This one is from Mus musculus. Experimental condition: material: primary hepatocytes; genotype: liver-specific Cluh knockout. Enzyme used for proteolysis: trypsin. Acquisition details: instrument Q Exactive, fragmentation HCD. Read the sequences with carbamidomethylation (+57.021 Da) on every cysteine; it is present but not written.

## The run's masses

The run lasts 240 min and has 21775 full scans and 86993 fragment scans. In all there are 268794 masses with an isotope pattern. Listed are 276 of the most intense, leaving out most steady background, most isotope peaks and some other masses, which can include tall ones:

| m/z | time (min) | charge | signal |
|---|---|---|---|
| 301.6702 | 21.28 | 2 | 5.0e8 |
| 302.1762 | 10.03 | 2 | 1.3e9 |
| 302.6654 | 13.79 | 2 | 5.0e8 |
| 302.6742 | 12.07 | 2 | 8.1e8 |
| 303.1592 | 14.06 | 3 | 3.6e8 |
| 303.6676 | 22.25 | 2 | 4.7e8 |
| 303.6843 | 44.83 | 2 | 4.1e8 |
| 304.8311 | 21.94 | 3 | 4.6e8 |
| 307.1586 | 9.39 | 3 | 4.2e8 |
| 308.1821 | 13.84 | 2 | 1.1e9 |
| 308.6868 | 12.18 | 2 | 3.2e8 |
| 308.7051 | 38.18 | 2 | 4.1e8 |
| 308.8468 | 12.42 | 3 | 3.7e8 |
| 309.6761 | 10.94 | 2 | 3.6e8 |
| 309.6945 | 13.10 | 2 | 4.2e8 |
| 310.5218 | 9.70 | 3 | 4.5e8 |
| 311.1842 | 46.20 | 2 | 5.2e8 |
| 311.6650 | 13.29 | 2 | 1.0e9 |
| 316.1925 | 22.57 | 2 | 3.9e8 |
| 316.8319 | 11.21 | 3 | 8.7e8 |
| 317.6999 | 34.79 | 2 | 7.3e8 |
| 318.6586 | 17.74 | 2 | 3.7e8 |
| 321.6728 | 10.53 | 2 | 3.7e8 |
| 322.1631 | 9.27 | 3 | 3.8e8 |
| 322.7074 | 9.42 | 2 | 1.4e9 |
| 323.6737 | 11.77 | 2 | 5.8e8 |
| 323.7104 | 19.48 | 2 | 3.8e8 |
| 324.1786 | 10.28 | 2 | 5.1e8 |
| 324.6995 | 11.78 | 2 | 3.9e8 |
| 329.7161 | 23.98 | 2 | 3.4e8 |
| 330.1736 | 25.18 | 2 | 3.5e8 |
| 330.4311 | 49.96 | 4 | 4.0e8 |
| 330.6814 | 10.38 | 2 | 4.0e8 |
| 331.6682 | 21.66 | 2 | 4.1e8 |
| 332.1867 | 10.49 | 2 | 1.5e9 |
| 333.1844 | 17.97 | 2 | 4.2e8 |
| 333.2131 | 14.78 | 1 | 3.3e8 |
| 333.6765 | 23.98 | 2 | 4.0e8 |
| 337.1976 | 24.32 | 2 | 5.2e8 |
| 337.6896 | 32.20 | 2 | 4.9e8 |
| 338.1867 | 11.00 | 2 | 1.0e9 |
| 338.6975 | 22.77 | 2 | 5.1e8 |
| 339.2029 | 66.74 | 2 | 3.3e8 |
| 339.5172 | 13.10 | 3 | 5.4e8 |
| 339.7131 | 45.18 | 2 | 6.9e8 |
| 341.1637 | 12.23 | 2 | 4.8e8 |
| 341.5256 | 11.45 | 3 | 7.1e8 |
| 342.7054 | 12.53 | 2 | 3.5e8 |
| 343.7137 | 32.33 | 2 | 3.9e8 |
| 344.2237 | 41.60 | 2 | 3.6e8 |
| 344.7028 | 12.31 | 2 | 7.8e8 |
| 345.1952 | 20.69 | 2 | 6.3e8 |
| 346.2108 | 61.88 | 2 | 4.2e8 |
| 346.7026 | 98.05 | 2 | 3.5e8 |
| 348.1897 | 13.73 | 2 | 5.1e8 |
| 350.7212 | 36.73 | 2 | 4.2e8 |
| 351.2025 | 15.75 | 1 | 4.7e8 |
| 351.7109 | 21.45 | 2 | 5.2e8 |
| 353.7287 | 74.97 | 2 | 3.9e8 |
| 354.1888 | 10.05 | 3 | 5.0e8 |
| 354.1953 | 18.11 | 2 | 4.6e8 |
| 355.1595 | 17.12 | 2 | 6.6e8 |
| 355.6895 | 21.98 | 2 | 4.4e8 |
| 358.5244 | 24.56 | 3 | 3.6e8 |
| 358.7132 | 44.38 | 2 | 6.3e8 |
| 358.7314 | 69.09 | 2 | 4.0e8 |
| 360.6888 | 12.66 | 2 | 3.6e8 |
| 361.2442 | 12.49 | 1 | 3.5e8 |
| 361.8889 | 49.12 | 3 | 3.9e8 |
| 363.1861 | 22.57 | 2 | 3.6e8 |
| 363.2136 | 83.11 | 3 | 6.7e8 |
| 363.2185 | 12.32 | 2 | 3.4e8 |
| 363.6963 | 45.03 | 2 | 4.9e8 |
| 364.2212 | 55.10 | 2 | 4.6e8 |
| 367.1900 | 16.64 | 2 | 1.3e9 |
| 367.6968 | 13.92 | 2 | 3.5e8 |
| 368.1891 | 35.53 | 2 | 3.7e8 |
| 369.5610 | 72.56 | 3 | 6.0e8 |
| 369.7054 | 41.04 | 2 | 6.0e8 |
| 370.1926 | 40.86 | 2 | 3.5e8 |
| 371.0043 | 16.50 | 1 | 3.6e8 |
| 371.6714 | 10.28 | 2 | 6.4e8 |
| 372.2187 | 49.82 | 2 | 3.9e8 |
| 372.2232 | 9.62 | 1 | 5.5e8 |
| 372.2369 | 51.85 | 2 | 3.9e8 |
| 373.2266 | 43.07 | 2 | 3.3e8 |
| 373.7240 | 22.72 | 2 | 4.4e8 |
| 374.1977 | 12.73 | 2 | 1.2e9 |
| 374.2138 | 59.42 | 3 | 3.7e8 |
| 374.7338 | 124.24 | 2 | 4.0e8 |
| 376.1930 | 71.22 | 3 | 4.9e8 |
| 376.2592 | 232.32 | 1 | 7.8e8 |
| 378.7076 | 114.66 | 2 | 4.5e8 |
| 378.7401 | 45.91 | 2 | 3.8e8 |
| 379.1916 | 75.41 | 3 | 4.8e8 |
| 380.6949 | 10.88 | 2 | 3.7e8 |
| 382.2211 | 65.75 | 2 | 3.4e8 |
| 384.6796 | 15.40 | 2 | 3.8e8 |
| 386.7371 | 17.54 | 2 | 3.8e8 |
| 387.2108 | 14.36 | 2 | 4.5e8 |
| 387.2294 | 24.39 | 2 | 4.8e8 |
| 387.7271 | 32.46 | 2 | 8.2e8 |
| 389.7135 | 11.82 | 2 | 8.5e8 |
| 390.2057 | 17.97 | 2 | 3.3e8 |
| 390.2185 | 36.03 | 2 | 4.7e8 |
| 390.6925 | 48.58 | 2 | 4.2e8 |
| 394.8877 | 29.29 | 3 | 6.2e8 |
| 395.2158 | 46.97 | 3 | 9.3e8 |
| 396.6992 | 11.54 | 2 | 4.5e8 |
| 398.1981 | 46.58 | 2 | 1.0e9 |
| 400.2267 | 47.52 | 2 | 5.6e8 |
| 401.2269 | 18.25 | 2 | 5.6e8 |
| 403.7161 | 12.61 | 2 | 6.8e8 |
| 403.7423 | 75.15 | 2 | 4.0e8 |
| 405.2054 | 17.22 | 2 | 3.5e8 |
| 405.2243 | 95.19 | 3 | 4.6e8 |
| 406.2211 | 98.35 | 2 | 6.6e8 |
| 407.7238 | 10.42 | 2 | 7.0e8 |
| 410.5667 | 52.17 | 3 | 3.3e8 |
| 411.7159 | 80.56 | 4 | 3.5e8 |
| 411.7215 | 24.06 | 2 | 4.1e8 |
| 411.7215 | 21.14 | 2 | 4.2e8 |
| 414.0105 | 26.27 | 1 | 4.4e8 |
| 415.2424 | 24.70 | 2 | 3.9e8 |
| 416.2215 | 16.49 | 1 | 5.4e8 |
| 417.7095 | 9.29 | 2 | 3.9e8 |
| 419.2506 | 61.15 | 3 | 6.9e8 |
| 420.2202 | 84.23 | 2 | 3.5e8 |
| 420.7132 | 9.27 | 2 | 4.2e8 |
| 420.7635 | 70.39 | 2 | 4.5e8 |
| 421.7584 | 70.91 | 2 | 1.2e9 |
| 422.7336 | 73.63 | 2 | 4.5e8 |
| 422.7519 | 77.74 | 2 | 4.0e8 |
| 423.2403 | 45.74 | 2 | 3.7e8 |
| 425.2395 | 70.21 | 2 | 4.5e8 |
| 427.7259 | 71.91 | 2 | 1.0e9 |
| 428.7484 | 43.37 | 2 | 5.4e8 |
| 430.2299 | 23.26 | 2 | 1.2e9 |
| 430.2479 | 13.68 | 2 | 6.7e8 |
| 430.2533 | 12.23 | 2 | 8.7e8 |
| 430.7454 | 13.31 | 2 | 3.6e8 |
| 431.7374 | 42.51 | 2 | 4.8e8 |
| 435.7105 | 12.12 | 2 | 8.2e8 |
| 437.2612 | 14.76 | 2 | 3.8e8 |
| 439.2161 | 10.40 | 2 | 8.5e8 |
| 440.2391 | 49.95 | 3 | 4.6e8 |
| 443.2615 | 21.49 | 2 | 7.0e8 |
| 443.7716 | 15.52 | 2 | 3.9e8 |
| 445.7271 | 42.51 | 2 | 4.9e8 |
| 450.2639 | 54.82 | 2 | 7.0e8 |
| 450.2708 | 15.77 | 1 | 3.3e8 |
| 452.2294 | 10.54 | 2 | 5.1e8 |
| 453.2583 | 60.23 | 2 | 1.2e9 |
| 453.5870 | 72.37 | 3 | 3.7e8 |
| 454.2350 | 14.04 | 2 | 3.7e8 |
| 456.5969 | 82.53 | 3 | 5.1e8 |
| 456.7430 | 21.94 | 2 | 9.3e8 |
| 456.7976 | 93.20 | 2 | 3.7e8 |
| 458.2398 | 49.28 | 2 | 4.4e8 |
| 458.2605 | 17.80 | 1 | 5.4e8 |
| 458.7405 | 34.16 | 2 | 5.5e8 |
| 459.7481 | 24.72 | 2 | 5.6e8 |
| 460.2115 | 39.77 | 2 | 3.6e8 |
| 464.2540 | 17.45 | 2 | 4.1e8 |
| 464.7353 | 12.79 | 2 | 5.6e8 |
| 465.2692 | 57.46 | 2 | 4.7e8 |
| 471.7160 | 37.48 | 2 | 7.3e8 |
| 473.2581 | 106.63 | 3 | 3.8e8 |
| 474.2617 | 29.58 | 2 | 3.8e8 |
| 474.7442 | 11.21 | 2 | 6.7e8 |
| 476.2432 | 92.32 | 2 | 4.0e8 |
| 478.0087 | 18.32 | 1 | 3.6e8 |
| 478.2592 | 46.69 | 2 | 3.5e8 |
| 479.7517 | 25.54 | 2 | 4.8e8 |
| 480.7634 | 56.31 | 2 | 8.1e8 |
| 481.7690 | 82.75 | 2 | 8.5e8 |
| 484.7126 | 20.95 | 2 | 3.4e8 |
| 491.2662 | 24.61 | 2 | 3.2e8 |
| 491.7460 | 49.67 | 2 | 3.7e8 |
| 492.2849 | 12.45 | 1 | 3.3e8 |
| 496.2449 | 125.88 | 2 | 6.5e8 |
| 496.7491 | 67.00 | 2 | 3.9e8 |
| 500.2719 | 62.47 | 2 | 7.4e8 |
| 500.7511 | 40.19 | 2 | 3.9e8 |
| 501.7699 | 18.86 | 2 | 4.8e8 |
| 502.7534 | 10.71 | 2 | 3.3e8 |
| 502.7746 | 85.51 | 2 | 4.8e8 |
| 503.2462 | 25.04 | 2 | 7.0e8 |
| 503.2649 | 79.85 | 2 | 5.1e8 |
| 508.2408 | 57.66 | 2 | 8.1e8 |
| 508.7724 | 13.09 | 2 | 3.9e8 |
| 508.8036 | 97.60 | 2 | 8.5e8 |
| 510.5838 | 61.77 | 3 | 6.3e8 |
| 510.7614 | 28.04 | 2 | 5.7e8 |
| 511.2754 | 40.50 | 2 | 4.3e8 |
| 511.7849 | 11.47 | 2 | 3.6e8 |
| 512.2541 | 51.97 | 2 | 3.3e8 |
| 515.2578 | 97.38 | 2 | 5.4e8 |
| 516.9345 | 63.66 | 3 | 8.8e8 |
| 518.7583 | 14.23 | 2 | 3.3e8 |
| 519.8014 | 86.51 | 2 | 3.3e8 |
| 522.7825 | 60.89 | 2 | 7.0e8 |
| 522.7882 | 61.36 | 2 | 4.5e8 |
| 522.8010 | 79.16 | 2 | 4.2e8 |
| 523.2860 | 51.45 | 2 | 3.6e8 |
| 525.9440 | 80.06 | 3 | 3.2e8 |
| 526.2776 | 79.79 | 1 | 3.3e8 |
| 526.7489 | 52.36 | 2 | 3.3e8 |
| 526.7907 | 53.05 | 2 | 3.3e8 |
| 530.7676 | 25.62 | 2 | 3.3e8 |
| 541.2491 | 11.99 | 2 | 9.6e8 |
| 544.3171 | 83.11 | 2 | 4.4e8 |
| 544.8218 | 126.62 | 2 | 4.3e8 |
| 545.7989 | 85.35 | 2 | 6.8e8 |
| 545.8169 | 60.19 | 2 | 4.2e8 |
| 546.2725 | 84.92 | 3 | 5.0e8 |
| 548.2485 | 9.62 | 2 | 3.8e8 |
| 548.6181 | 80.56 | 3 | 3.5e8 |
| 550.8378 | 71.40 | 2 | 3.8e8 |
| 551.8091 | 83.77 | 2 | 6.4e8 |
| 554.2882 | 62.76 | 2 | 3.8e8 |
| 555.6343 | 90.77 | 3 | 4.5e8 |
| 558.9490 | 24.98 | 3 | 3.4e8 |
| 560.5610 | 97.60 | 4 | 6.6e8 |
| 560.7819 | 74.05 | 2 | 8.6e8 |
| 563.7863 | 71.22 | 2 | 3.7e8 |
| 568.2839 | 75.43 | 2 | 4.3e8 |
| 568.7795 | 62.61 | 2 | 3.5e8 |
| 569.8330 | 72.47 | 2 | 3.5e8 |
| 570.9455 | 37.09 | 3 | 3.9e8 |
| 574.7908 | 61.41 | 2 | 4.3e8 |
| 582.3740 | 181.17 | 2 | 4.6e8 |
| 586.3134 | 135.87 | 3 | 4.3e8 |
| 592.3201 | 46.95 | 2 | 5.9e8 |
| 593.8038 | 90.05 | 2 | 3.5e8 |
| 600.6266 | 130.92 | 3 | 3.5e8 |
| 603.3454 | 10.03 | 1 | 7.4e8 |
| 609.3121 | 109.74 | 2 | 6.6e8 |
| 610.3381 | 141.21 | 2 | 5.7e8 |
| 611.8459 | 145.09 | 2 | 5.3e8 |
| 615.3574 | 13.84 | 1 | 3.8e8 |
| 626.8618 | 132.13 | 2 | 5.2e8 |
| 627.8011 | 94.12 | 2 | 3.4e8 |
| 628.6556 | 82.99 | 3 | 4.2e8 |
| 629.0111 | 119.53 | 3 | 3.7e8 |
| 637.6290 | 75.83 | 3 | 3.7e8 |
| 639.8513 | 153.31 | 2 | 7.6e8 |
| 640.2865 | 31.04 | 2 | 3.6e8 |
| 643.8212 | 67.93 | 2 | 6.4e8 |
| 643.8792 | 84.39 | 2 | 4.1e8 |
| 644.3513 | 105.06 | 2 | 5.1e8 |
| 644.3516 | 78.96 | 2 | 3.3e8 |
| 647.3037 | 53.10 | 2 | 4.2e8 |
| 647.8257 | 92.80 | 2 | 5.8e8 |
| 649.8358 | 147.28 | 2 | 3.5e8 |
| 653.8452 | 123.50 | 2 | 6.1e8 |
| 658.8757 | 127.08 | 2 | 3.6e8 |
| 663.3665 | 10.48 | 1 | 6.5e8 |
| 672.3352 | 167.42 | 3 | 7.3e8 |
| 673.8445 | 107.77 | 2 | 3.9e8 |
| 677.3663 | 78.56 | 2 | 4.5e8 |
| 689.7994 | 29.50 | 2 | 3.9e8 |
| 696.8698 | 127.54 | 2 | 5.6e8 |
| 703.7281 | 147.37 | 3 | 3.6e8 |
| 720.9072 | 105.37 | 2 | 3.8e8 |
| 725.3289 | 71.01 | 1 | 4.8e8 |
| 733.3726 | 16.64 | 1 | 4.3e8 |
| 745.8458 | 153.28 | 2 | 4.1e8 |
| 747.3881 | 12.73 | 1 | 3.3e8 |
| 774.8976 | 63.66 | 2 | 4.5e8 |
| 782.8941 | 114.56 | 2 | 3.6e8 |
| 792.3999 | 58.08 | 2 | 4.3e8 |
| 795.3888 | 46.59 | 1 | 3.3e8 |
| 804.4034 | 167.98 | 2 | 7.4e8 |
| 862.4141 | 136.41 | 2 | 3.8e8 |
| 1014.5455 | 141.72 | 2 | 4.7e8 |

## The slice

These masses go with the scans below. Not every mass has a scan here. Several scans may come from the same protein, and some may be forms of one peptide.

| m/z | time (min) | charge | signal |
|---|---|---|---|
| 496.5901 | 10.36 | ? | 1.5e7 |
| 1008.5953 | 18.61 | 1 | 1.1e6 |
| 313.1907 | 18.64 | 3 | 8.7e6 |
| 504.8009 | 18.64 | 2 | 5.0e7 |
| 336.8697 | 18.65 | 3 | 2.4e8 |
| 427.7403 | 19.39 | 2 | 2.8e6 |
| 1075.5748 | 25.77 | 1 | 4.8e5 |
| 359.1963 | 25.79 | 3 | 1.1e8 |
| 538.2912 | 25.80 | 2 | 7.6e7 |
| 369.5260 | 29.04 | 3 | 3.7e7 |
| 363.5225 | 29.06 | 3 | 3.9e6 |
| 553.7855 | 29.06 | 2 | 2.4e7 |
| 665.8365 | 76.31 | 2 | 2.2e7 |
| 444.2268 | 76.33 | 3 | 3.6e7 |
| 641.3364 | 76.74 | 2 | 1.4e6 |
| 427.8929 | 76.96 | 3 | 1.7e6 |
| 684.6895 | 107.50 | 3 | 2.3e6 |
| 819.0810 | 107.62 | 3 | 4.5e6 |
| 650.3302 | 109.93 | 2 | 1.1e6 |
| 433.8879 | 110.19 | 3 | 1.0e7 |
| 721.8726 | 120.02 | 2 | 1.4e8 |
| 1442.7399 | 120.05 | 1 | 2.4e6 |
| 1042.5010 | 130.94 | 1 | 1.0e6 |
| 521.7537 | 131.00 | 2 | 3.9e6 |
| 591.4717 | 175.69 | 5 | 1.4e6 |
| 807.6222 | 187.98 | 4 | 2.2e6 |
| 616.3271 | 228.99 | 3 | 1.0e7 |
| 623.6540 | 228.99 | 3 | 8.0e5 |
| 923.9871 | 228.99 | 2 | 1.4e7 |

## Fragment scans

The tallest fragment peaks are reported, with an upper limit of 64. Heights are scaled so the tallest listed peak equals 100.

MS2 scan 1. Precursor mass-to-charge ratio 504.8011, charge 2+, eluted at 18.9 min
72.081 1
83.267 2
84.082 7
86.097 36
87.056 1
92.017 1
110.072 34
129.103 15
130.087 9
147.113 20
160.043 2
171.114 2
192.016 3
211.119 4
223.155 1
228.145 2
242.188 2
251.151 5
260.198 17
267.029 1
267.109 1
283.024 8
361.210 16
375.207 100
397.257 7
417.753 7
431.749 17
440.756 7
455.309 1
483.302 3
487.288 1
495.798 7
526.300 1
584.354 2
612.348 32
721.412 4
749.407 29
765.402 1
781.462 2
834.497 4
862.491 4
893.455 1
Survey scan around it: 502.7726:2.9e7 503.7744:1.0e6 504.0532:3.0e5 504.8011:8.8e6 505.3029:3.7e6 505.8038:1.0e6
Hits:
- ARAAIEHIK (0.99)
Protein: Apolipoprotein C-I (Apoc1, P34928)
Fragment annotation: 84.082 immonium K-NH3, 86.097 immonium L/I, 110.072 immonium H, 129.103 y1-H2O, 130.087 y1-NH3, 147.113 y1, 211.119 b2-NH3, 223.155 int HI-CO, 228.145 b2, 242.188 y2-H2O, 251.151 int HI, 260.198 y2, 267.109 int EH, 375.207 b7^2, 397.257 y3, 431.749 b8^2, 455.309 a5, 483.302 b5, 495.798 parent-H2O^2, 526.300 y4, 584.354 a6, 612.348 b6, 721.412 a7, 749.407 b7, 781.462 y7, 834.497 a8, 862.491 b8

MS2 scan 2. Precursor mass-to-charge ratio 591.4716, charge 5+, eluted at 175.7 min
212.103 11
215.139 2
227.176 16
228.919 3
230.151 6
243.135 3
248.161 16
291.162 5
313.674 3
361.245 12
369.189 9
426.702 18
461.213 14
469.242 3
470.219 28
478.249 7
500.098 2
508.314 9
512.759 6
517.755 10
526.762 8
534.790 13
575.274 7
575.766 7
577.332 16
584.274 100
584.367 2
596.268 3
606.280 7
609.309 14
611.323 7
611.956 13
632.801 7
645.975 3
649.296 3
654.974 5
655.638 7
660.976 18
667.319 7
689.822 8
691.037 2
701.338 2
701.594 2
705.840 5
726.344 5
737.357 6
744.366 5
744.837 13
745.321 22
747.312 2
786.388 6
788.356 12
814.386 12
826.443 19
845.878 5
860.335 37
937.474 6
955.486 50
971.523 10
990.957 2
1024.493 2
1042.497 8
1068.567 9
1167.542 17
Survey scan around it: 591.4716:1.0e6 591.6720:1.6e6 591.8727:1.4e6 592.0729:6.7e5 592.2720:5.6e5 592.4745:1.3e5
Hits: unidentified

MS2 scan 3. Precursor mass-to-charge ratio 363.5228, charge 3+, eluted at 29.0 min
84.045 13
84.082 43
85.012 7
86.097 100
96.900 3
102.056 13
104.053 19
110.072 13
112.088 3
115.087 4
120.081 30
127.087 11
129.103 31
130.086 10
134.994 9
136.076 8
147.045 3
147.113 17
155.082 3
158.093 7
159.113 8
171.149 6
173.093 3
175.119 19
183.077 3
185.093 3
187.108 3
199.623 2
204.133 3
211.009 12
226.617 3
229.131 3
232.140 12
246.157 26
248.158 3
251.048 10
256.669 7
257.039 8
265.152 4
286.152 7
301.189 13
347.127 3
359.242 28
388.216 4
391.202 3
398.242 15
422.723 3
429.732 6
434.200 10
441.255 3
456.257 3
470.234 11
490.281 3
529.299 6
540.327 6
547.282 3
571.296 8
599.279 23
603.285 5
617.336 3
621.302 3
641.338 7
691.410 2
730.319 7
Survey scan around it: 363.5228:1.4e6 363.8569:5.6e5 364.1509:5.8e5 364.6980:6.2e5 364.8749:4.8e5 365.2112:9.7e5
Hits:
- ETT(-h2o)REMIAR (0.70)
- ETTRE(-h2o)MIAR (0.05)
- ET(-h2o)TREMIAR (0.05)
Localization is not certain.
Protein: Mitochondrial carrier homolog 2 (Mtch2, Q791V5)
Fragment annotation under the best match: 84.045 immonium E-H2O, 86.097 immonium L/I, 102.056 a1, 104.053 immonium M, 112.088 immonium R-NH3, 158.093 y1-NH3, 175.119 y1, 185.093 int TT(-h2o), 226.617 b4-H2O^2, 229.131 y2-NH3, 246.157 y2, 286.152 int RE, 359.242 y3, 388.216 y6^2, 429.732 y7^2, 470.234 b4, 490.281 y4, 599.279 b5, 730.319 b6

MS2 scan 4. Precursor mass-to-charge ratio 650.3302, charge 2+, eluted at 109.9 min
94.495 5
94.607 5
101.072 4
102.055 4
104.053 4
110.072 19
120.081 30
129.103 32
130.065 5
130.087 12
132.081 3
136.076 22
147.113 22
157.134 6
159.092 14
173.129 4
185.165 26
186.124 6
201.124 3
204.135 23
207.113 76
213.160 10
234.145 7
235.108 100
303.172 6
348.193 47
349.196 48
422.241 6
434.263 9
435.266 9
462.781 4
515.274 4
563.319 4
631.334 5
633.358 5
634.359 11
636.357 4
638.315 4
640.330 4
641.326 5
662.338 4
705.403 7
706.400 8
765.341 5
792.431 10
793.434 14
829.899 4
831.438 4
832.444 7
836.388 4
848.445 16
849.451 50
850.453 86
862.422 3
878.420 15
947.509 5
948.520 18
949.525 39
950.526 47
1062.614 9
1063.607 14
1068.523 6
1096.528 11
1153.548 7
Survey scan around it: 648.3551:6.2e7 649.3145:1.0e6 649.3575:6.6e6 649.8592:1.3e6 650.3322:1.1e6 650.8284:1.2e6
Hits:
- TRAWFSEAFGK (0.99)
Protein: Apolipoprotein C-I (Apoc1, P34928)
Fragment annotation: 102.055 immonium E, 120.081 immonium F, 129.103 y1-H2O, 130.087 y1-NH3, 147.113 y1, 159.092 immonium W, 186.124 y2-H2O, 204.135 y2, 422.241 y4, 515.274 b4, 638.315 y6, 641.326 parent-H2O^2, 662.338 b5, 878.420 b7, 1068.523 a9, 1096.528 b9, 1153.548 b10

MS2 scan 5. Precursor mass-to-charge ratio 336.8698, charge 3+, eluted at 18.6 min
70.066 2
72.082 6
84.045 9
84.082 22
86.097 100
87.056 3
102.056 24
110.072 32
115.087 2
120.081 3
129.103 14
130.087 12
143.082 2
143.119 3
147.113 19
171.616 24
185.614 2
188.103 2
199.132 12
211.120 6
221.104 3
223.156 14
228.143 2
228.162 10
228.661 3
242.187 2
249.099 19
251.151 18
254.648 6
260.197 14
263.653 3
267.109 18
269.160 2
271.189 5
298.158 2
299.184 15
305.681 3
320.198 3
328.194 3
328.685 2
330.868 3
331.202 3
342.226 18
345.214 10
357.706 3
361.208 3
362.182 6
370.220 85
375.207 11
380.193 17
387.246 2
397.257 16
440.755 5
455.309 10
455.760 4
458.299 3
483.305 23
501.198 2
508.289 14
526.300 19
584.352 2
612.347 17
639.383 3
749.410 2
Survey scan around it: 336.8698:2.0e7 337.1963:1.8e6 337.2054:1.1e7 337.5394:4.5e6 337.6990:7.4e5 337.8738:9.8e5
The same neutral mass as scan 1, in a different charge state and at about the same time. Recurring here: scan 1's b5, b6, b7, b7^2, y1, y2, y3 and y4.
Hits:
- ARAAIEHIK (0.99)
Protein: Apolipoprotein C-I (Apoc1, P34928)
Fragment annotation: 84.045 immonium E-H2O, 84.082 immonium K-NH3, 86.097 immonium L/I, 102.056 immonium E, 110.072 immonium H, 115.087 int AA-CO, 129.103 y1-H2O, 130.087 y1-NH3, 143.082 int AA, 147.113 y1, 185.614 b4^2, 199.132 y3^2, 211.120 b2-NH3, 223.156 int HI-CO, 228.143 b2, 242.187 y2-H2O, 249.099 int EH-H2O, 251.151 int HI, 254.648 y4-H2O^2, 260.197 y2, 263.653 y4^2, 267.109 int EH, 271.189 a3, 299.184 b3, 320.198 y5^2, 330.868 parent-H2O^3, 331.202 parent-H2O^3 13C, 342.226 a4, 362.182 int IEH-H2O, 370.220 b4, 375.207 b7^2, 380.193 int IEH, 397.257 y3, 455.309 a5, 483.305 b5, 508.289 y4-H2O, 526.300 y4, 584.352 a6, 612.347 b6, 639.383 y5, 749.410 b7

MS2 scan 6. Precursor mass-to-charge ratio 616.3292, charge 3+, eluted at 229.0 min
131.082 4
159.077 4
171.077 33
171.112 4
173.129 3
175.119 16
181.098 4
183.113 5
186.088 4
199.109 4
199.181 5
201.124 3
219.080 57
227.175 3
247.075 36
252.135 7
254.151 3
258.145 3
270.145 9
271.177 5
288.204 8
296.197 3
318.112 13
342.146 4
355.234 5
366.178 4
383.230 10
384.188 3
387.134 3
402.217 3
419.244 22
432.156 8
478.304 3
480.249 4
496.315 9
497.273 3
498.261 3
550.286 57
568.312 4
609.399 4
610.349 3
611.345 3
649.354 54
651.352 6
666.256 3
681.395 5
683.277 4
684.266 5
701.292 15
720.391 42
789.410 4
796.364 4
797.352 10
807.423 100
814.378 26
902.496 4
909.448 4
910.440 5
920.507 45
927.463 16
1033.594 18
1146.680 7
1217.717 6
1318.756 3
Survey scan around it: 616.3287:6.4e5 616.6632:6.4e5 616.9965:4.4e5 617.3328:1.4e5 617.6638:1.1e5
Hits:
- DMANPTALLLSAVMMLR (0.90)
Protein: Isocitrate dehydrogenase [NAD] subunit alpha, mitochondrial (Idh3a, Q9D6R2)
Fragment annotation: 131.082 int SA-CO, 159.077 int SA, 171.112 int AV, 173.129 int LS-CO, 175.119 y1, 181.098 int PT-H2O, 183.113 int LS-H2O, 186.088 int AN, 199.109 int PT, 199.181 int LL-CO, 201.124 int LS, 219.080 a2, 227.175 int LL, 247.075 b2, 252.135 int PTA-H2O, 258.145 int SAV, 270.145 int PTA, 271.177 y2-NH3, 288.204 y2, 318.112 b3, 383.230 int PTAL, 384.188 int ANPT, 402.217 y3-NH3, 419.244 y3, 432.156 b4, 496.315 int PTALL, 550.286 y4, 609.399 int PTALLL, 649.354 y5, 683.277 b7-H2O, 684.266 b7-NH3, 701.292 b7, 720.391 y6, 789.410 y7-H2O, 796.364 b8-H2O, 797.352 b8-NH3, 807.423 y7, 814.378 b8, 902.496 y8-H2O, 909.448 b9-H2O, 910.440 b9-NH3, 920.507 y8, 927.463 b9, 1033.594 y9, 1146.680 y10, 1217.717 y11, 1318.756 y12

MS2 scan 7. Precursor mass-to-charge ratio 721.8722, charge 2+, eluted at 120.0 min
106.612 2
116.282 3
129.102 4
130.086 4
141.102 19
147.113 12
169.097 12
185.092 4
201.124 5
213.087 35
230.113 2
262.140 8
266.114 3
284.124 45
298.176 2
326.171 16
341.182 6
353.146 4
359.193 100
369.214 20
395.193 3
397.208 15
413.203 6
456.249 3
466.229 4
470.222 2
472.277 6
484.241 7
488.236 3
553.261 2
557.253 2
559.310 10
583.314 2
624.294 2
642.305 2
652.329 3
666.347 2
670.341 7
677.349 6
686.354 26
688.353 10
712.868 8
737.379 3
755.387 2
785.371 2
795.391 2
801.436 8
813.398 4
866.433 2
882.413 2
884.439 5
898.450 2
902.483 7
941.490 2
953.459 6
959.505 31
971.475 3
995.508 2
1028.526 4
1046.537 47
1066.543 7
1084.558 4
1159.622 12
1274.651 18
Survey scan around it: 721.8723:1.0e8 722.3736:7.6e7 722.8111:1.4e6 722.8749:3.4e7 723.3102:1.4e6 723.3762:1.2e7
Hits:
- APDLSGTLESIPDK (0.99)
Protein: Apolipoprotein C-I (Apoc1, P34928)
Fragment annotation: 129.102 y1-H2O, 130.086 y1-NH3, 141.102 a2, 147.113 y1, 169.097 b2, 185.092 int PD-CO, 201.124 int LS, 213.087 int PD, 262.140 y2, 266.114 b3-H2O, 284.124 b3, 298.176 int SIP, 326.171 int PDL, 341.182 y3-H2O, 359.193 y3, 369.214 a4, 397.208 b4, 413.203 int PDLS, 456.249 a5, 466.229 b5-H2O, 470.222 int PDLSG, 472.277 y4, 484.241 b5, 559.310 y5, 624.294 b7-H2O, 642.305 b7, 670.341 y6-H2O, 677.349 y13-H2O^2, 686.354 y13^2, 688.353 y6, 712.868 parent-H2O^2, 737.379 b8-H2O, 755.387 b8, 801.436 y7, 866.433 b9-H2O, 884.439 b9, 902.483 y8, 941.490 y9-H2O, 953.459 b10-H2O, 959.505 y9, 971.475 b10, 1028.526 y10-H2O, 1046.537 y10, 1066.543 b11-H2O, 1084.558 b11, 1159.622 y11, 1274.651 y12

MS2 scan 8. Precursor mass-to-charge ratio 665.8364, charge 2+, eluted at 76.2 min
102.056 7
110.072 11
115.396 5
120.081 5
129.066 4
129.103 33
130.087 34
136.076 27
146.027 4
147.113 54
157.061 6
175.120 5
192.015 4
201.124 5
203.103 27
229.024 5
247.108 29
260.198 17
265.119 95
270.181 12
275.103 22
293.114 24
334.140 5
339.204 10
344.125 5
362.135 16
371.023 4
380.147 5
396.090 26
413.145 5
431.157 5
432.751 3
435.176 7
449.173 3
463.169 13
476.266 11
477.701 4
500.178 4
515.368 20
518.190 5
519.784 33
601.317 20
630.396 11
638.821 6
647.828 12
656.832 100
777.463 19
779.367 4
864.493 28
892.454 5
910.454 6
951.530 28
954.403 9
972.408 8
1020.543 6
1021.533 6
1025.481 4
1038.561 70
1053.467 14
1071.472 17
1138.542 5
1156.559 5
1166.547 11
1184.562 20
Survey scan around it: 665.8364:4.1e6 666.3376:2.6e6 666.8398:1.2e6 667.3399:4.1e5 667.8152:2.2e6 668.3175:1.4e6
Hits:
- EYSSSFDRVIK (0.99)
Protein: Mitochondrial carrier homolog 2 (Mtch2, Q791V5)
Fragment annotation: 102.056 a1, 120.081 immonium F, 129.103 y1-H2O, 130.087 y1-NH3, 136.076 immonium Y, 147.113 y1, 260.198 y2, 265.119 a2, 275.103 b2-H2O, 293.114 b2, 362.135 b3-H2O, 380.147 b3, 432.751 y7^2, 449.173 b4-H2O, 476.266 y8^2, 477.701 b8-H2O^2, 515.368 y4, 519.784 y9^2, 601.317 y10^2, 630.396 y5, 656.832 parent-H2O^2, 777.463 y6, 864.493 y7, 951.530 y8, 954.403 b8-H2O, 972.408 b8, 1020.543 y9-H2O, 1021.533 y9-NH3, 1038.561 y9, 1053.467 b9-H2O, 1071.472 b9, 1156.559 a10, 1166.547 b10-H2O, 1184.562 b10

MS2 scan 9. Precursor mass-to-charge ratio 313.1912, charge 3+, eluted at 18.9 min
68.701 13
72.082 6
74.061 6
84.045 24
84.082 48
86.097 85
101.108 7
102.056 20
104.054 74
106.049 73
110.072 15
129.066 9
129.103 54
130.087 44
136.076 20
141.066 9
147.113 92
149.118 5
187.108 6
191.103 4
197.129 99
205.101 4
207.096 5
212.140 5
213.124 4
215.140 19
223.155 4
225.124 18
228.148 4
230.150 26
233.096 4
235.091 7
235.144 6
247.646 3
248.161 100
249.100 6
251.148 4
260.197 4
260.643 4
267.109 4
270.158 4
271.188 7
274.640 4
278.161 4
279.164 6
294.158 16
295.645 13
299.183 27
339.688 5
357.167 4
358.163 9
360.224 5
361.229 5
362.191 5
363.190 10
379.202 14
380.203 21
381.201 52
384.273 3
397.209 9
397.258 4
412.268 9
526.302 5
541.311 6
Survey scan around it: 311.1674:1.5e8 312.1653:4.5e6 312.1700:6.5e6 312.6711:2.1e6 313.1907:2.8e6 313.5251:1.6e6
Compared with scan 5, the neutral mass is about 71.04 Da lighter. The two peak together, so the shorter may have broken off the longer in the ion source. Shared peaks include that scan's y1, y2, y3 and y4. Moved by the same mass, divided by the ion's charge: scan 5's b3 to 228.148 (b2 here), b4 to 299.183 (b3 here), b5 to 412.268 (b4 here), b6 to 541.311 (b5 here), b7^2 to 339.688 (b6^2 here).
Hits:
- RAAIEHIK (0.99)
Protein: Apolipoprotein C-I (Apoc1, P34928)
Fragment annotation: 74.061 y1^2, 84.045 immonium E-H2O, 84.082 immonium K-NH3, 86.097 immonium L/I, 101.108 immonium K, 102.056 immonium E, 110.072 immonium H, 129.103 y1-H2O, 130.087 y1-NH3, 147.113 y1, 228.148 b2, 260.197 y2, 271.188 a3, 299.183 b3, 339.688 b6^2, 384.273 a4, 397.258 y3, 412.268 b4, 526.302 y4, 541.311 b5

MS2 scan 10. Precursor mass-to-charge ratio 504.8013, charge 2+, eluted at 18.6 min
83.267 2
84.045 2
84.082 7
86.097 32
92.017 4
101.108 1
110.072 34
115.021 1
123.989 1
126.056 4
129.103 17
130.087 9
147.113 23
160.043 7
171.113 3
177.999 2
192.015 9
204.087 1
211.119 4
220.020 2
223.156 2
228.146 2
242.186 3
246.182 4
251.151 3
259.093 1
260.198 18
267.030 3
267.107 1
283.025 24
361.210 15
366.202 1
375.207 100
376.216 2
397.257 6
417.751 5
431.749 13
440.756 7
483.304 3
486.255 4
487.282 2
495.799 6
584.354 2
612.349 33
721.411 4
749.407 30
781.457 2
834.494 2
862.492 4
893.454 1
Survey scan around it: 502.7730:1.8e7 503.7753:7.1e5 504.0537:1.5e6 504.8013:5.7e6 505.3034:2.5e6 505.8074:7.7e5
The same precursor as scan 1 and at about the same time. The peaks in common include scan 1's b7, b7^2, b8, b8^2, y1, y2, y3 and y7.
Hits:
- ARAAIEHIK (0.99)
Protein: Apolipoprotein C-I (Apoc1, P34928)
Fragment annotation: 84.045 immonium E-H2O, 84.082 immonium K-NH3, 86.097 immonium L/I, 101.108 immonium K, 110.072 immonium H, 129.103 y1-H2O, 130.087 y1-NH3, 147.113 y1, 211.119 b2-NH3, 223.156 int HI-CO, 228.146 b2, 242.186 y2-H2O, 251.151 int HI, 260.198 y2, 267.107 int EH, 366.202 b7-H2O^2, 375.207 b7^2, 397.257 y3, 431.749 b8^2, 483.304 b5, 495.799 parent-H2O^2, 584.354 a6, 612.349 b6, 721.411 a7, 749.407 b7, 781.457 y7, 834.494 a8, 862.492 b8

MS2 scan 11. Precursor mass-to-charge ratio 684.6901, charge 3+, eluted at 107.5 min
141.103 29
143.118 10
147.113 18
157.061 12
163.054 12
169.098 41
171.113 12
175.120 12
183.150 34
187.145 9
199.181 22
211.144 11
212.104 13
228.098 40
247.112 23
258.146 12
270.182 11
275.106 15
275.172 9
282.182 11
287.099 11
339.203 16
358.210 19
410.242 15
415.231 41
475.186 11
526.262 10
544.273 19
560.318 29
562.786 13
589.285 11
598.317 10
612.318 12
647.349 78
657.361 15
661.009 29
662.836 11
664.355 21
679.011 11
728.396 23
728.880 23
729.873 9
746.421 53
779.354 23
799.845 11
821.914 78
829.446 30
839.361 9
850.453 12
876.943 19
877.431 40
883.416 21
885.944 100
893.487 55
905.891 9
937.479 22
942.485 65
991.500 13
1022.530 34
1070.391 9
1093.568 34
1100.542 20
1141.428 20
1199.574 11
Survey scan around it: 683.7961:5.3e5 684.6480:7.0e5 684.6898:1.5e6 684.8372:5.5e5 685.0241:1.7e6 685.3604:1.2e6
Hits:
- APIQWEERNVTAIQ(deam)GPGGK (0.99)
Protein: Isocitrate dehydrogenase [NAD] subunit alpha, mitochondrial (Idh3a, Q9D6R2)
Fragment annotation: 141.103 a2, 147.113 y1, 169.098 b2, 183.150 int PI-CO, 211.144 int PI, 212.104 int GPG, 282.182 b3, 339.203 int PIQ, 358.210 y4, 410.242 b4, 415.231 y5, 544.273 y6, 562.786 b9^2, 612.318 b10^2, 657.361 y7, 661.009 y18^3, 662.836 b11^2, 664.355 y13^2, 679.011 parent-NH3^3, 728.396 y8, 728.880 y14^2, 821.914 y15^2, 829.446 y9, 876.943 y16-H2O^2, 877.431 y16-NH3^2, 885.944 y16^2, 942.485 y17^2

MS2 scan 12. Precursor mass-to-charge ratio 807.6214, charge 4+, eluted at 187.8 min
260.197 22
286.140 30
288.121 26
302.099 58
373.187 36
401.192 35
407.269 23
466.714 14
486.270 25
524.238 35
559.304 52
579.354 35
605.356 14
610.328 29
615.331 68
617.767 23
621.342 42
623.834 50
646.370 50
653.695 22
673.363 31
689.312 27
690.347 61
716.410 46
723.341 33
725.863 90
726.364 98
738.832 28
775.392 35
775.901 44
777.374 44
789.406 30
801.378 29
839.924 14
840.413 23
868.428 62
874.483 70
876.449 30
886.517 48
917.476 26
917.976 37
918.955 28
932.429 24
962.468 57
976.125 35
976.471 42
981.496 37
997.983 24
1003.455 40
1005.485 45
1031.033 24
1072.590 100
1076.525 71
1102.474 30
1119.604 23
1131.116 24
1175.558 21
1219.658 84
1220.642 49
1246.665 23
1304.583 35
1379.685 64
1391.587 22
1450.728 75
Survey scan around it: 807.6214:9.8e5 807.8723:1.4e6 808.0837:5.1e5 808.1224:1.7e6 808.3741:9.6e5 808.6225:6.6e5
Hits: unidentified

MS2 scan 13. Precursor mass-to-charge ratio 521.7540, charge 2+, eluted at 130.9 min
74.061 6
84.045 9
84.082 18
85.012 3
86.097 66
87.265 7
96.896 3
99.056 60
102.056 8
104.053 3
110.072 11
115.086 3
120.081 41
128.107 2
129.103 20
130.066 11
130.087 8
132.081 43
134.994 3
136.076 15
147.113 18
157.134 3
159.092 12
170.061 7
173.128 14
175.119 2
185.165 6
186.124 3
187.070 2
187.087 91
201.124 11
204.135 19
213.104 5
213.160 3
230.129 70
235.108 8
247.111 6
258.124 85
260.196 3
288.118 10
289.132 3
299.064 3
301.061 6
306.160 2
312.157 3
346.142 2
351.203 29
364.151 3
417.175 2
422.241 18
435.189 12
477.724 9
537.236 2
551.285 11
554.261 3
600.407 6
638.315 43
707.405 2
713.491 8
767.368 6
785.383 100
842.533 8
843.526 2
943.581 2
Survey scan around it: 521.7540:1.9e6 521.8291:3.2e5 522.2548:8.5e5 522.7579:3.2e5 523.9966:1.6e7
Relative to scan 4, the neutral mass is about 257.15 Da lighter. The peaks in common include scan 4's y1, y2, y4 and y6. Moved by the same mass: that scan's b4 to 258.124 (b2 here).
Hits:
- AWFSEAFGK (0.99)
Protein: Apolipoprotein C-I (Apoc1, P34928)
Fragment annotation: 84.045 immonium E-H2O, 84.082 immonium K-NH3, 102.056 immonium E, 120.081 immonium F, 129.103 y1-H2O, 130.087 y1-NH3, 147.113 y1, 159.092 immonium W, 186.124 y2-H2O, 204.135 y2, 230.129 a2, 235.108 int FS, 258.124 b2, 288.118 int SEA, 346.142 int FSE-H2O, 351.203 y3, 364.151 int FSE, 422.241 y4, 435.189 int FSEA, 477.724 y8-NH3^2, 551.285 y5, 638.315 y6, 767.368 y7-H2O, 785.383 y7

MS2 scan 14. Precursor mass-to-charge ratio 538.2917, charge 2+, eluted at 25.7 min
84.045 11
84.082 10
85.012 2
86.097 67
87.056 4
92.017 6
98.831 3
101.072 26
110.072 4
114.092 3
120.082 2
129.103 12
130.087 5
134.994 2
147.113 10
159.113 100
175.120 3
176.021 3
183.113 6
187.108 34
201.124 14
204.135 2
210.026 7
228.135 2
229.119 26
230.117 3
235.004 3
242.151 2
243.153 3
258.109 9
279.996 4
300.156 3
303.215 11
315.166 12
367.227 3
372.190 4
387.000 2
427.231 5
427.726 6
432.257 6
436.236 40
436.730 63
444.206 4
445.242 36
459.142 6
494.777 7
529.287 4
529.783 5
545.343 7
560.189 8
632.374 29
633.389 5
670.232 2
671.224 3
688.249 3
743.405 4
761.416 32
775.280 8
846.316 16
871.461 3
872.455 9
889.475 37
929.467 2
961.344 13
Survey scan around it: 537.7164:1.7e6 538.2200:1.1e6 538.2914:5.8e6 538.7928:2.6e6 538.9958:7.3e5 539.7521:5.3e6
Hits:
- DLTNSLERK (0.99)
Protein: TNFAIP3 interacting protein 3 (Tnip3, A0A1D5RMN0)
Fragment annotation: 84.045 immonium E-H2O, 84.082 immonium K-NH3, 86.097 immonium L/I, 87.056 immonium N, 129.103 y1-H2O, 130.087 y1-NH3, 147.113 y1, 201.124 a2, 229.119 b2, 303.215 y2, 315.166 int NSL, 432.257 y3, 444.206 b4, 529.287 parent-H2O^2, 529.783 parent-NH3^2, 545.343 y4, 632.374 y5, 929.467 b8

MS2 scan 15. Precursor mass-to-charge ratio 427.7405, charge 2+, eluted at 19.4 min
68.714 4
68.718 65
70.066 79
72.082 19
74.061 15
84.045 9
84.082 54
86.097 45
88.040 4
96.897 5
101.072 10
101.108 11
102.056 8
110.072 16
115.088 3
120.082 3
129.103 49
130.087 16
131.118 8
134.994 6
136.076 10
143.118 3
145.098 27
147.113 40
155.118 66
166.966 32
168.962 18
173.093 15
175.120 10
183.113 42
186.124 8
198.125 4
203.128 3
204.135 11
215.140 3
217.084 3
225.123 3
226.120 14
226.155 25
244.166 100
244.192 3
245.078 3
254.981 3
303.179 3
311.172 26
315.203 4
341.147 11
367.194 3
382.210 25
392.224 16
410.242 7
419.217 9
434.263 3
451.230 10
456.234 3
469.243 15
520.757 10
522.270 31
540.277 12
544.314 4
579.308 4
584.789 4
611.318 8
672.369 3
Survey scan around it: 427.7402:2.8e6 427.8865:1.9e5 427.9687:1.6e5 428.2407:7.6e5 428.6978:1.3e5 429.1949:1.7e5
Hits:
- QPEGKAPK (0.35)
Protein: Uncharacterized protein C2orf78 homolog (Gm5592, Q3V0A6), if the peptide is right
Fragment annotation: 70.066 immonium P, 84.045 immonium E-H2O, 84.082 immonium K-NH3, 101.072 a1, 101.108 immonium K, 102.056 immonium E, 129.103 y1-H2O, 130.087 y1-NH3, 147.113 y1, 198.125 a2, 226.120 b2, 226.155 y2-H2O, 244.166 y2, 315.203 y3, 522.270 b5-H2O, 540.277 b5, 611.318 b6

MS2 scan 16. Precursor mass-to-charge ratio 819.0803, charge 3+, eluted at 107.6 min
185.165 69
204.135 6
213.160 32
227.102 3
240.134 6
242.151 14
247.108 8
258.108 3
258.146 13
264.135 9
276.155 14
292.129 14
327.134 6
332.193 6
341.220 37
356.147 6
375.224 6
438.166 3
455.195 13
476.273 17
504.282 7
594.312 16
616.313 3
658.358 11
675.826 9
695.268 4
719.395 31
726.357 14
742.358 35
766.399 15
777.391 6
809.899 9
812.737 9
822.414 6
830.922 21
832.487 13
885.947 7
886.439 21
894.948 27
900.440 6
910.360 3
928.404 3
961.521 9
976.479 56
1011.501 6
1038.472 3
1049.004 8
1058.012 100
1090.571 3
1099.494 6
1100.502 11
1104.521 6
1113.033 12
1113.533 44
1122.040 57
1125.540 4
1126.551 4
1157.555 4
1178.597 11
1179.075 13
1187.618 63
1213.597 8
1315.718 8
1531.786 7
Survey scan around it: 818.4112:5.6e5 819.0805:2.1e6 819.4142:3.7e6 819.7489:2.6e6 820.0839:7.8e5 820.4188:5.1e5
Hits:
- VLQYYQESEKPEELGSVTVQ(deam)K (0.99)
Protein: Mitochondrial carrier homolog 2 (Mtch2, Q791V5)
Fragment annotation: 185.165 a2, 213.160 b2, 227.102 int PE, 242.151 int LQ, 258.108 int QE, 258.146 y2-H2O, 264.135 int QY-CO, 276.155 y2, 292.129 int QY, 327.134 int YY, 341.220 b3, 356.147 int PEE, 375.224 y3, 455.195 int QYY, 476.273 y4, 504.282 b4, 594.312 y11^2, 658.358 y12^2, 719.395 y7, 766.399 y14^2, 777.391 b6-H2O, 822.414 y15-NH3^2, 830.922 y15^2, 832.487 y8, 885.947 y16-H2O^2, 886.439 y16-NH3^2, 894.948 y16^2, 961.521 y9, 976.479 y17^2, 1049.004 y18-H2O^2, 1058.012 y18^2, 1090.571 y10, 1113.033 y19-H2O^2, 1113.533 y19-NH3^2, 1122.040 y19^2, 1187.618 y11, 1315.718 y12, 1531.786 y14

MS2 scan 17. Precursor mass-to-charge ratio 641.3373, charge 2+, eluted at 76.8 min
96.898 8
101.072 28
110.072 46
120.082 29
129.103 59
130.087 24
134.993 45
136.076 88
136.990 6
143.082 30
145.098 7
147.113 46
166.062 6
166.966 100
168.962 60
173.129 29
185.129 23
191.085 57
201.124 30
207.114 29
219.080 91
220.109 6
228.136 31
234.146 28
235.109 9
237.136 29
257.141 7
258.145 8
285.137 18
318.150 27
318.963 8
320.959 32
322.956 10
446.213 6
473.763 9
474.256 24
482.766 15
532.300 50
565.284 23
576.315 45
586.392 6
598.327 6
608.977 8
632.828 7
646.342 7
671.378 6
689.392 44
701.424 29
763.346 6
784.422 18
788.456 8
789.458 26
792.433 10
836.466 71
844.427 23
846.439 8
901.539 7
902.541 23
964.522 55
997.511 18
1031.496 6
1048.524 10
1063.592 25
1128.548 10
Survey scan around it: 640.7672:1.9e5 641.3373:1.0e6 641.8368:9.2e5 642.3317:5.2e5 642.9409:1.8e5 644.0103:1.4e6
Hits:
- SMVQFIGRESK (0.99)
Protein: Mitochondrial carrier homolog 2 (Mtch2, Q791V5)
Fragment annotation: 101.072 immonium Q, 120.082 immonium F, 129.103 y1-H2O, 130.087 y1-NH3, 147.113 y1, 191.085 a2, 219.080 b2, 228.136 int VQ, 234.146 y2, 318.150 b3, 446.213 b4, 473.763 y8-H2O^2, 474.256 y8-NH3^2, 482.766 y8^2, 532.300 y9^2, 576.315 y5, 632.828 parent-NH3^2, 671.378 y6-H2O, 689.392 y6, 836.466 y7, 964.522 y8, 1031.496 b9-NH3, 1048.524 b9, 1063.592 y9

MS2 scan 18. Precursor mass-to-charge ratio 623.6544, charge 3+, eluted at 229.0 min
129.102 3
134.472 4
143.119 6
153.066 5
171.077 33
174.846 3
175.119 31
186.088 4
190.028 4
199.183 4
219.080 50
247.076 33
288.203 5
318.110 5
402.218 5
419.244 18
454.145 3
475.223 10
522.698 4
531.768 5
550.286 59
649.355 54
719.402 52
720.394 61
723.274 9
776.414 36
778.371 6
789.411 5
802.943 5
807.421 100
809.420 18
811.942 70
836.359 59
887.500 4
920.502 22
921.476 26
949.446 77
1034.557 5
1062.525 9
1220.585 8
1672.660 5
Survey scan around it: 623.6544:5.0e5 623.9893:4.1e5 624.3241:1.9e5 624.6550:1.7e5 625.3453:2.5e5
Hits: no reliable match

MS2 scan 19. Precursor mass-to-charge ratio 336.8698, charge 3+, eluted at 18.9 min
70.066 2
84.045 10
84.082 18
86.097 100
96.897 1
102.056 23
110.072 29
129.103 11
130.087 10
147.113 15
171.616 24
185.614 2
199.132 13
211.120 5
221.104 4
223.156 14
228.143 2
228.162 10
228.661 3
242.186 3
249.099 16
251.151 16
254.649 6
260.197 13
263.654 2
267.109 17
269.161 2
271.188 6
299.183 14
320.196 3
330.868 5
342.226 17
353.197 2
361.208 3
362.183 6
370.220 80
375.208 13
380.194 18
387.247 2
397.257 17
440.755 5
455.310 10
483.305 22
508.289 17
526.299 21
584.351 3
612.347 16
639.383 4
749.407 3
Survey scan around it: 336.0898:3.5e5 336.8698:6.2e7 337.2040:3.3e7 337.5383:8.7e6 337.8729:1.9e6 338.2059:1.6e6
Same precursor as scan 5 and at about the same time. Recurring here: that scan's y1, y2, y3, y3^2, y4, y4^2, y5 and y5^2.
Hits:
- ARAAIEHIK (0.99)
Protein: Apolipoprotein C-I (Apoc1, P34928)
Fragment annotation: 84.045 immonium E-H2O, 84.082 immonium K-NH3, 86.097 immonium L/I, 102.056 immonium E, 110.072 immonium H, 129.103 y1-H2O, 130.087 y1-NH3, 147.113 y1, 185.614 b4^2, 199.132 y3^2, 211.120 b2-NH3, 223.156 int HI-CO, 228.143 b2, 242.186 y2-H2O, 249.099 int EH-H2O, 251.151 int HI, 254.649 y4-H2O^2, 260.197 y2, 263.654 y4^2, 267.109 int EH, 271.188 a3, 299.183 b3, 320.196 y5^2, 330.868 parent-H2O^3, 342.226 a4, 353.197 b4-NH3, 362.183 int IEH-H2O, 370.220 b4, 375.208 b7^2, 380.194 int IEH, 397.257 y3, 455.310 a5, 483.305 b5, 508.289 y4-H2O, 526.299 y4, 584.351 a6, 612.347 b6, 639.383 y5, 749.407 b7

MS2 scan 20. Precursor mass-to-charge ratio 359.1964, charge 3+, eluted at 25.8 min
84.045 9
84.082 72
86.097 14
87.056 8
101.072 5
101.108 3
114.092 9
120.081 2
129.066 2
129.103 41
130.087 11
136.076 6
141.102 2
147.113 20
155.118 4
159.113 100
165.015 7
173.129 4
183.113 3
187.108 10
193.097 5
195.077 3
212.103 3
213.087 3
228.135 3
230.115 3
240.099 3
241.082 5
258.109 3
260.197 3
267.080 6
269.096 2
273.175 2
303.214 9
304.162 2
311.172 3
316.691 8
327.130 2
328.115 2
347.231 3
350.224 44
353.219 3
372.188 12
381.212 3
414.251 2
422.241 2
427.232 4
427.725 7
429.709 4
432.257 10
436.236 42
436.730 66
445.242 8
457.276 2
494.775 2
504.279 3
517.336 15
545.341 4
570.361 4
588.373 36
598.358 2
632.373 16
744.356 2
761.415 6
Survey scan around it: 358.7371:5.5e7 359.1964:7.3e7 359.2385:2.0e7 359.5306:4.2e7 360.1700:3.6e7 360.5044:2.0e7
Same neutral mass as scan 14, at another charge and at about the same time. Shared peaks include that scan's y1, y2, y3, y4 and y5.
Hits:
- DLTNSLERK (0.90)
Protein: TNFAIP3 interacting protein 3 (Tnip3, A0A1D5RMN0)
Fragment annotation: 84.045 immonium E-H2O, 84.082 immonium K-NH3, 86.097 immonium L/I, 87.056 immonium N, 101.108 immonium K, 129.103 y1-H2O, 130.087 y1-NH3, 147.113 y1, 273.175 y4^2, 303.214 y2, 316.691 y5^2, 414.251 y3-H2O, 432.257 y3, 545.341 y4, 632.373 y5
Likely interfering peptide: KAGLSLK, charge 2, m/z 358.74; its peaks: 260.197 y2, 347.231 y3, 457.276 b5, 517.336 y5, 570.361 b6, 588.373 y6

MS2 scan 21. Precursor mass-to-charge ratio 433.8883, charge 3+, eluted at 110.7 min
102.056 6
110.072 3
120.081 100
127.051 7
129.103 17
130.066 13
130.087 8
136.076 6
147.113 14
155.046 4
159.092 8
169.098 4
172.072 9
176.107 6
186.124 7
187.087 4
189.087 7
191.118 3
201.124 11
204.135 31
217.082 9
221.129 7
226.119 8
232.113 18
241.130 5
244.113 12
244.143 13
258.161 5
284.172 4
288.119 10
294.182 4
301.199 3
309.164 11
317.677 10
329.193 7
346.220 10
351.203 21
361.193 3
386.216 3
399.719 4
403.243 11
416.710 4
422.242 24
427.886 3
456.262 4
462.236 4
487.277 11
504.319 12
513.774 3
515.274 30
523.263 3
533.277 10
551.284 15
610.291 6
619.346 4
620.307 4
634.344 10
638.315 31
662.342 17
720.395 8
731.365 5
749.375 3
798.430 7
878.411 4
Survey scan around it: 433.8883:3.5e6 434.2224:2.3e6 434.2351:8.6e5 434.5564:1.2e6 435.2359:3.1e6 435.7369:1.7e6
Same neutral mass as scan 4, at another charge. Recurring here: scan 4's b4, b5, b7, y1, y2, y4 and y6.
Hits:
- TRAWFSEAFGK (0.99)
Protein: Apolipoprotein C-I (Apoc1, P34928)
Fragment annotation: 102.056 immonium E, 120.081 immonium F, 129.103 y1-H2O, 130.087 y1-NH3, 147.113 y1, 159.092 immonium W, 176.107 y3^2, 186.124 y2-H2O, 189.087 int SE-CO, 204.135 y2, 217.082 int SE, 241.130 b2-NH3, 288.119 int SEA, 301.199 a3, 329.193 b3, 351.203 y3, 422.242 y4, 427.886 parent-H2O^3, 487.277 a4, 515.274 b4, 533.277 y5-H2O, 551.284 y5, 620.307 y6-H2O, 634.344 a5, 638.315 y6, 662.342 b5, 731.365 b6-H2O, 749.375 b6, 878.411 b7

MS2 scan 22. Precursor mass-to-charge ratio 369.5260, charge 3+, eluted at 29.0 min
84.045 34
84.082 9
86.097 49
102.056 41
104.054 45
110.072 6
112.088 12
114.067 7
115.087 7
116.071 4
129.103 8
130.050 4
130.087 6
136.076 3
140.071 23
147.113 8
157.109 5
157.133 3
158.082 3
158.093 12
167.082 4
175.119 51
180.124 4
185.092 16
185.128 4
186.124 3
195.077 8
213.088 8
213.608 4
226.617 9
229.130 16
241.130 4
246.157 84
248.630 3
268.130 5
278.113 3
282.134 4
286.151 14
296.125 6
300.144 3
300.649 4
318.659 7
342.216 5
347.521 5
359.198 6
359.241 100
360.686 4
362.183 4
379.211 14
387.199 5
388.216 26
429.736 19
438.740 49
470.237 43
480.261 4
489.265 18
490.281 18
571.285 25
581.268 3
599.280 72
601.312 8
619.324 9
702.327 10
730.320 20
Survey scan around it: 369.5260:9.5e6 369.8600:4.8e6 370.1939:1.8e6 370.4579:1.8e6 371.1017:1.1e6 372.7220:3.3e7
Hits:
- ETTREMIAR (0.99)
Protein: Mitochondrial carrier homolog 2 (Mtch2, Q791V5)
Fragment annotation: 84.045 immonium E-H2O, 86.097 immonium L/I, 102.056 a1, 104.054 immonium M, 112.088 immonium R-NH3, 157.109 y1-H2O, 157.133 int IA-CO, 158.093 y1-NH3, 175.119 y1, 180.124 y3^2, 185.128 int IA, 213.088 b2-H2O, 229.130 y2-NH3, 246.157 y2, 286.151 int RE, 300.144 b5-H2O^2, 342.216 y3-NH3, 359.241 y3, 379.211 y6-H2O^2, 387.199 int TRE, 388.216 y6^2, 429.736 y7-H2O^2, 438.740 y7^2, 470.237 b4-H2O, 480.261 y8-H2O^2, 489.265 y8^2, 490.281 y4, 599.280 b5-H2O, 601.312 y5-H2O, 619.324 y5, 730.320 b6-H2O

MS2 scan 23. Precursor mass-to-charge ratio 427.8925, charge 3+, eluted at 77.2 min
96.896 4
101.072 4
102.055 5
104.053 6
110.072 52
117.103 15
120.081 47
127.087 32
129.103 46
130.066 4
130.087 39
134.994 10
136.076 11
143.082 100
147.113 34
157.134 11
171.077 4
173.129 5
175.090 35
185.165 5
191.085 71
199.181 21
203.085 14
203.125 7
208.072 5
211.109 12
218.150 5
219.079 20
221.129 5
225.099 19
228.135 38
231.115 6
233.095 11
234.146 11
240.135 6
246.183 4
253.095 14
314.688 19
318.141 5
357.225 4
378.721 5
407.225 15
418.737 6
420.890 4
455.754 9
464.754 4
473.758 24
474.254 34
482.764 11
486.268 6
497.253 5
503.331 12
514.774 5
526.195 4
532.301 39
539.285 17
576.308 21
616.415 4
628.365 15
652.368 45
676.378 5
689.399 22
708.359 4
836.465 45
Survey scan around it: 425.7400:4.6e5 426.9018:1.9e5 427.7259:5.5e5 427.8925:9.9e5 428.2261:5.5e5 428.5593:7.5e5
The same neutral mass as scan 17, in a different charge state and at about the same time. Recurring here: that scan's b2, y1, y2, y5, y6, y7, y8^2 and y9^2.
Hits:
- SMVQFIGRESK (0.99)
Protein: Mitochondrial carrier homolog 2 (Mtch2, Q791V5)
Fragment annotation: 101.072 immonium Q, 102.055 immonium E, 104.053 immonium M, 120.081 immonium F, 129.103 y1-H2O, 130.087 y1-NH3, 147.113 y1, 191.085 a2, 219.079 b2, 234.146 y2, 418.737 y7^2, 473.758 y8-H2O^2, 474.254 y8-NH3^2, 482.764 y8^2, 532.301 y9^2, 576.308 y5, 689.399 y6, 836.465 y7

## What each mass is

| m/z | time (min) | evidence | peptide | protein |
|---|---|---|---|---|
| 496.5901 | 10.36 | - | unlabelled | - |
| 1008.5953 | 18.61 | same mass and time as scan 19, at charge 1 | ARAAIEHIK | Apoc1 |
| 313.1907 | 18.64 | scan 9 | RAAIEHIK | Apoc1 |
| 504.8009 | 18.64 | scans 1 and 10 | ARAAIEHIK | Apoc1 |
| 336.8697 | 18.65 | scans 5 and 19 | ARAAIEHIK | Apoc1 |
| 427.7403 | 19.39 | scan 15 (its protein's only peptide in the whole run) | QPEGKAPK (only a guess) | Gm5592, if the peptide is right (rests on one peptide) |
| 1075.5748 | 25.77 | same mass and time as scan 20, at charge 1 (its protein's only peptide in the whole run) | DLTNSLERK | Tnip3 (rests on one peptide) |
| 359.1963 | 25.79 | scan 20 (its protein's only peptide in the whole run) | DLTNSLERK | Tnip3 (rests on one peptide) |
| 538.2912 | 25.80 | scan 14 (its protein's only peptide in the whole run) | DLTNSLERK | Tnip3 (rests on one peptide) |
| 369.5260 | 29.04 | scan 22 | ETTREMIAR | Mtch2 |
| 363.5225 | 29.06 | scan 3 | ETT(-h2o)REMIAR (site uncertain) | Mtch2 |
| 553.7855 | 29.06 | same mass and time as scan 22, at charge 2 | ETTREMIAR | Mtch2 |
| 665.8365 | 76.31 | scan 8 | EYSSSFDRVIK | Mtch2 |
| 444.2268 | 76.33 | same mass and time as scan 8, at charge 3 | EYSSSFDRVIK | Mtch2 |
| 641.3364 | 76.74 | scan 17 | SMVQFIGRESK | Mtch2 |
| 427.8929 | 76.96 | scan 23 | SMVQFIGRESK | Mtch2 |
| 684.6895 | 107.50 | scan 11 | APIQWEERNVTAIQ(deam)GPGGK | Idh3a |
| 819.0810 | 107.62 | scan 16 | VLQYYQESEKPEELGSVTVQ(deam)K | Mtch2 |
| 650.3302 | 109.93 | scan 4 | TRAWFSEAFGK | Apoc1 |
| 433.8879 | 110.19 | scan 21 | TRAWFSEAFGK | Apoc1 |
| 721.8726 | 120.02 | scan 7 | APDLSGTLESIPDK | Apoc1 |
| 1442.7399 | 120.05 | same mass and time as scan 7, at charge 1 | APDLSGTLESIPDK | Apoc1 |
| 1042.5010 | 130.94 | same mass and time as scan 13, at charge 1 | AWFSEAFGK | Apoc1 |
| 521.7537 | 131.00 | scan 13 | AWFSEAFGK | Apoc1 |
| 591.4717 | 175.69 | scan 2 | unlabelled | - |
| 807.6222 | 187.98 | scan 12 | unlabelled | - |
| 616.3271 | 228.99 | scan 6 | DMANPTALLLSAVMMLR | Idh3a |
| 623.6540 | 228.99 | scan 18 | unlabelled | - |
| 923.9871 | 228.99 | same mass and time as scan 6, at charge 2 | DMANPTALLLSAVMMLR | Idh3a |

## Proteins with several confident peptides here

- Scans 1, 4, 5, 7, 9, 10, 13, 19 and 21: 5 peptides of Apolipoprotein C-I (Apoc1, P34928). These scans cover residues 27-40, 52-60 and 68-78 of its 88 residues.
- Scans 3, 8, 16, 17, 22 and 23: 4 peptides of Mitochondrial carrier homolog 2 (Mtch2, Q791V5). These scans cover residues 91-131 and 148-158 of its 303 residues.
- Scans 6 and 11: 2 peptides of Isocitrate dehydrogenase [NAD] subunit alpha, mitochondrial (Idh3a, Q9D6R2). These scans cover residues 59-77 and 300-316 of its 366 residues.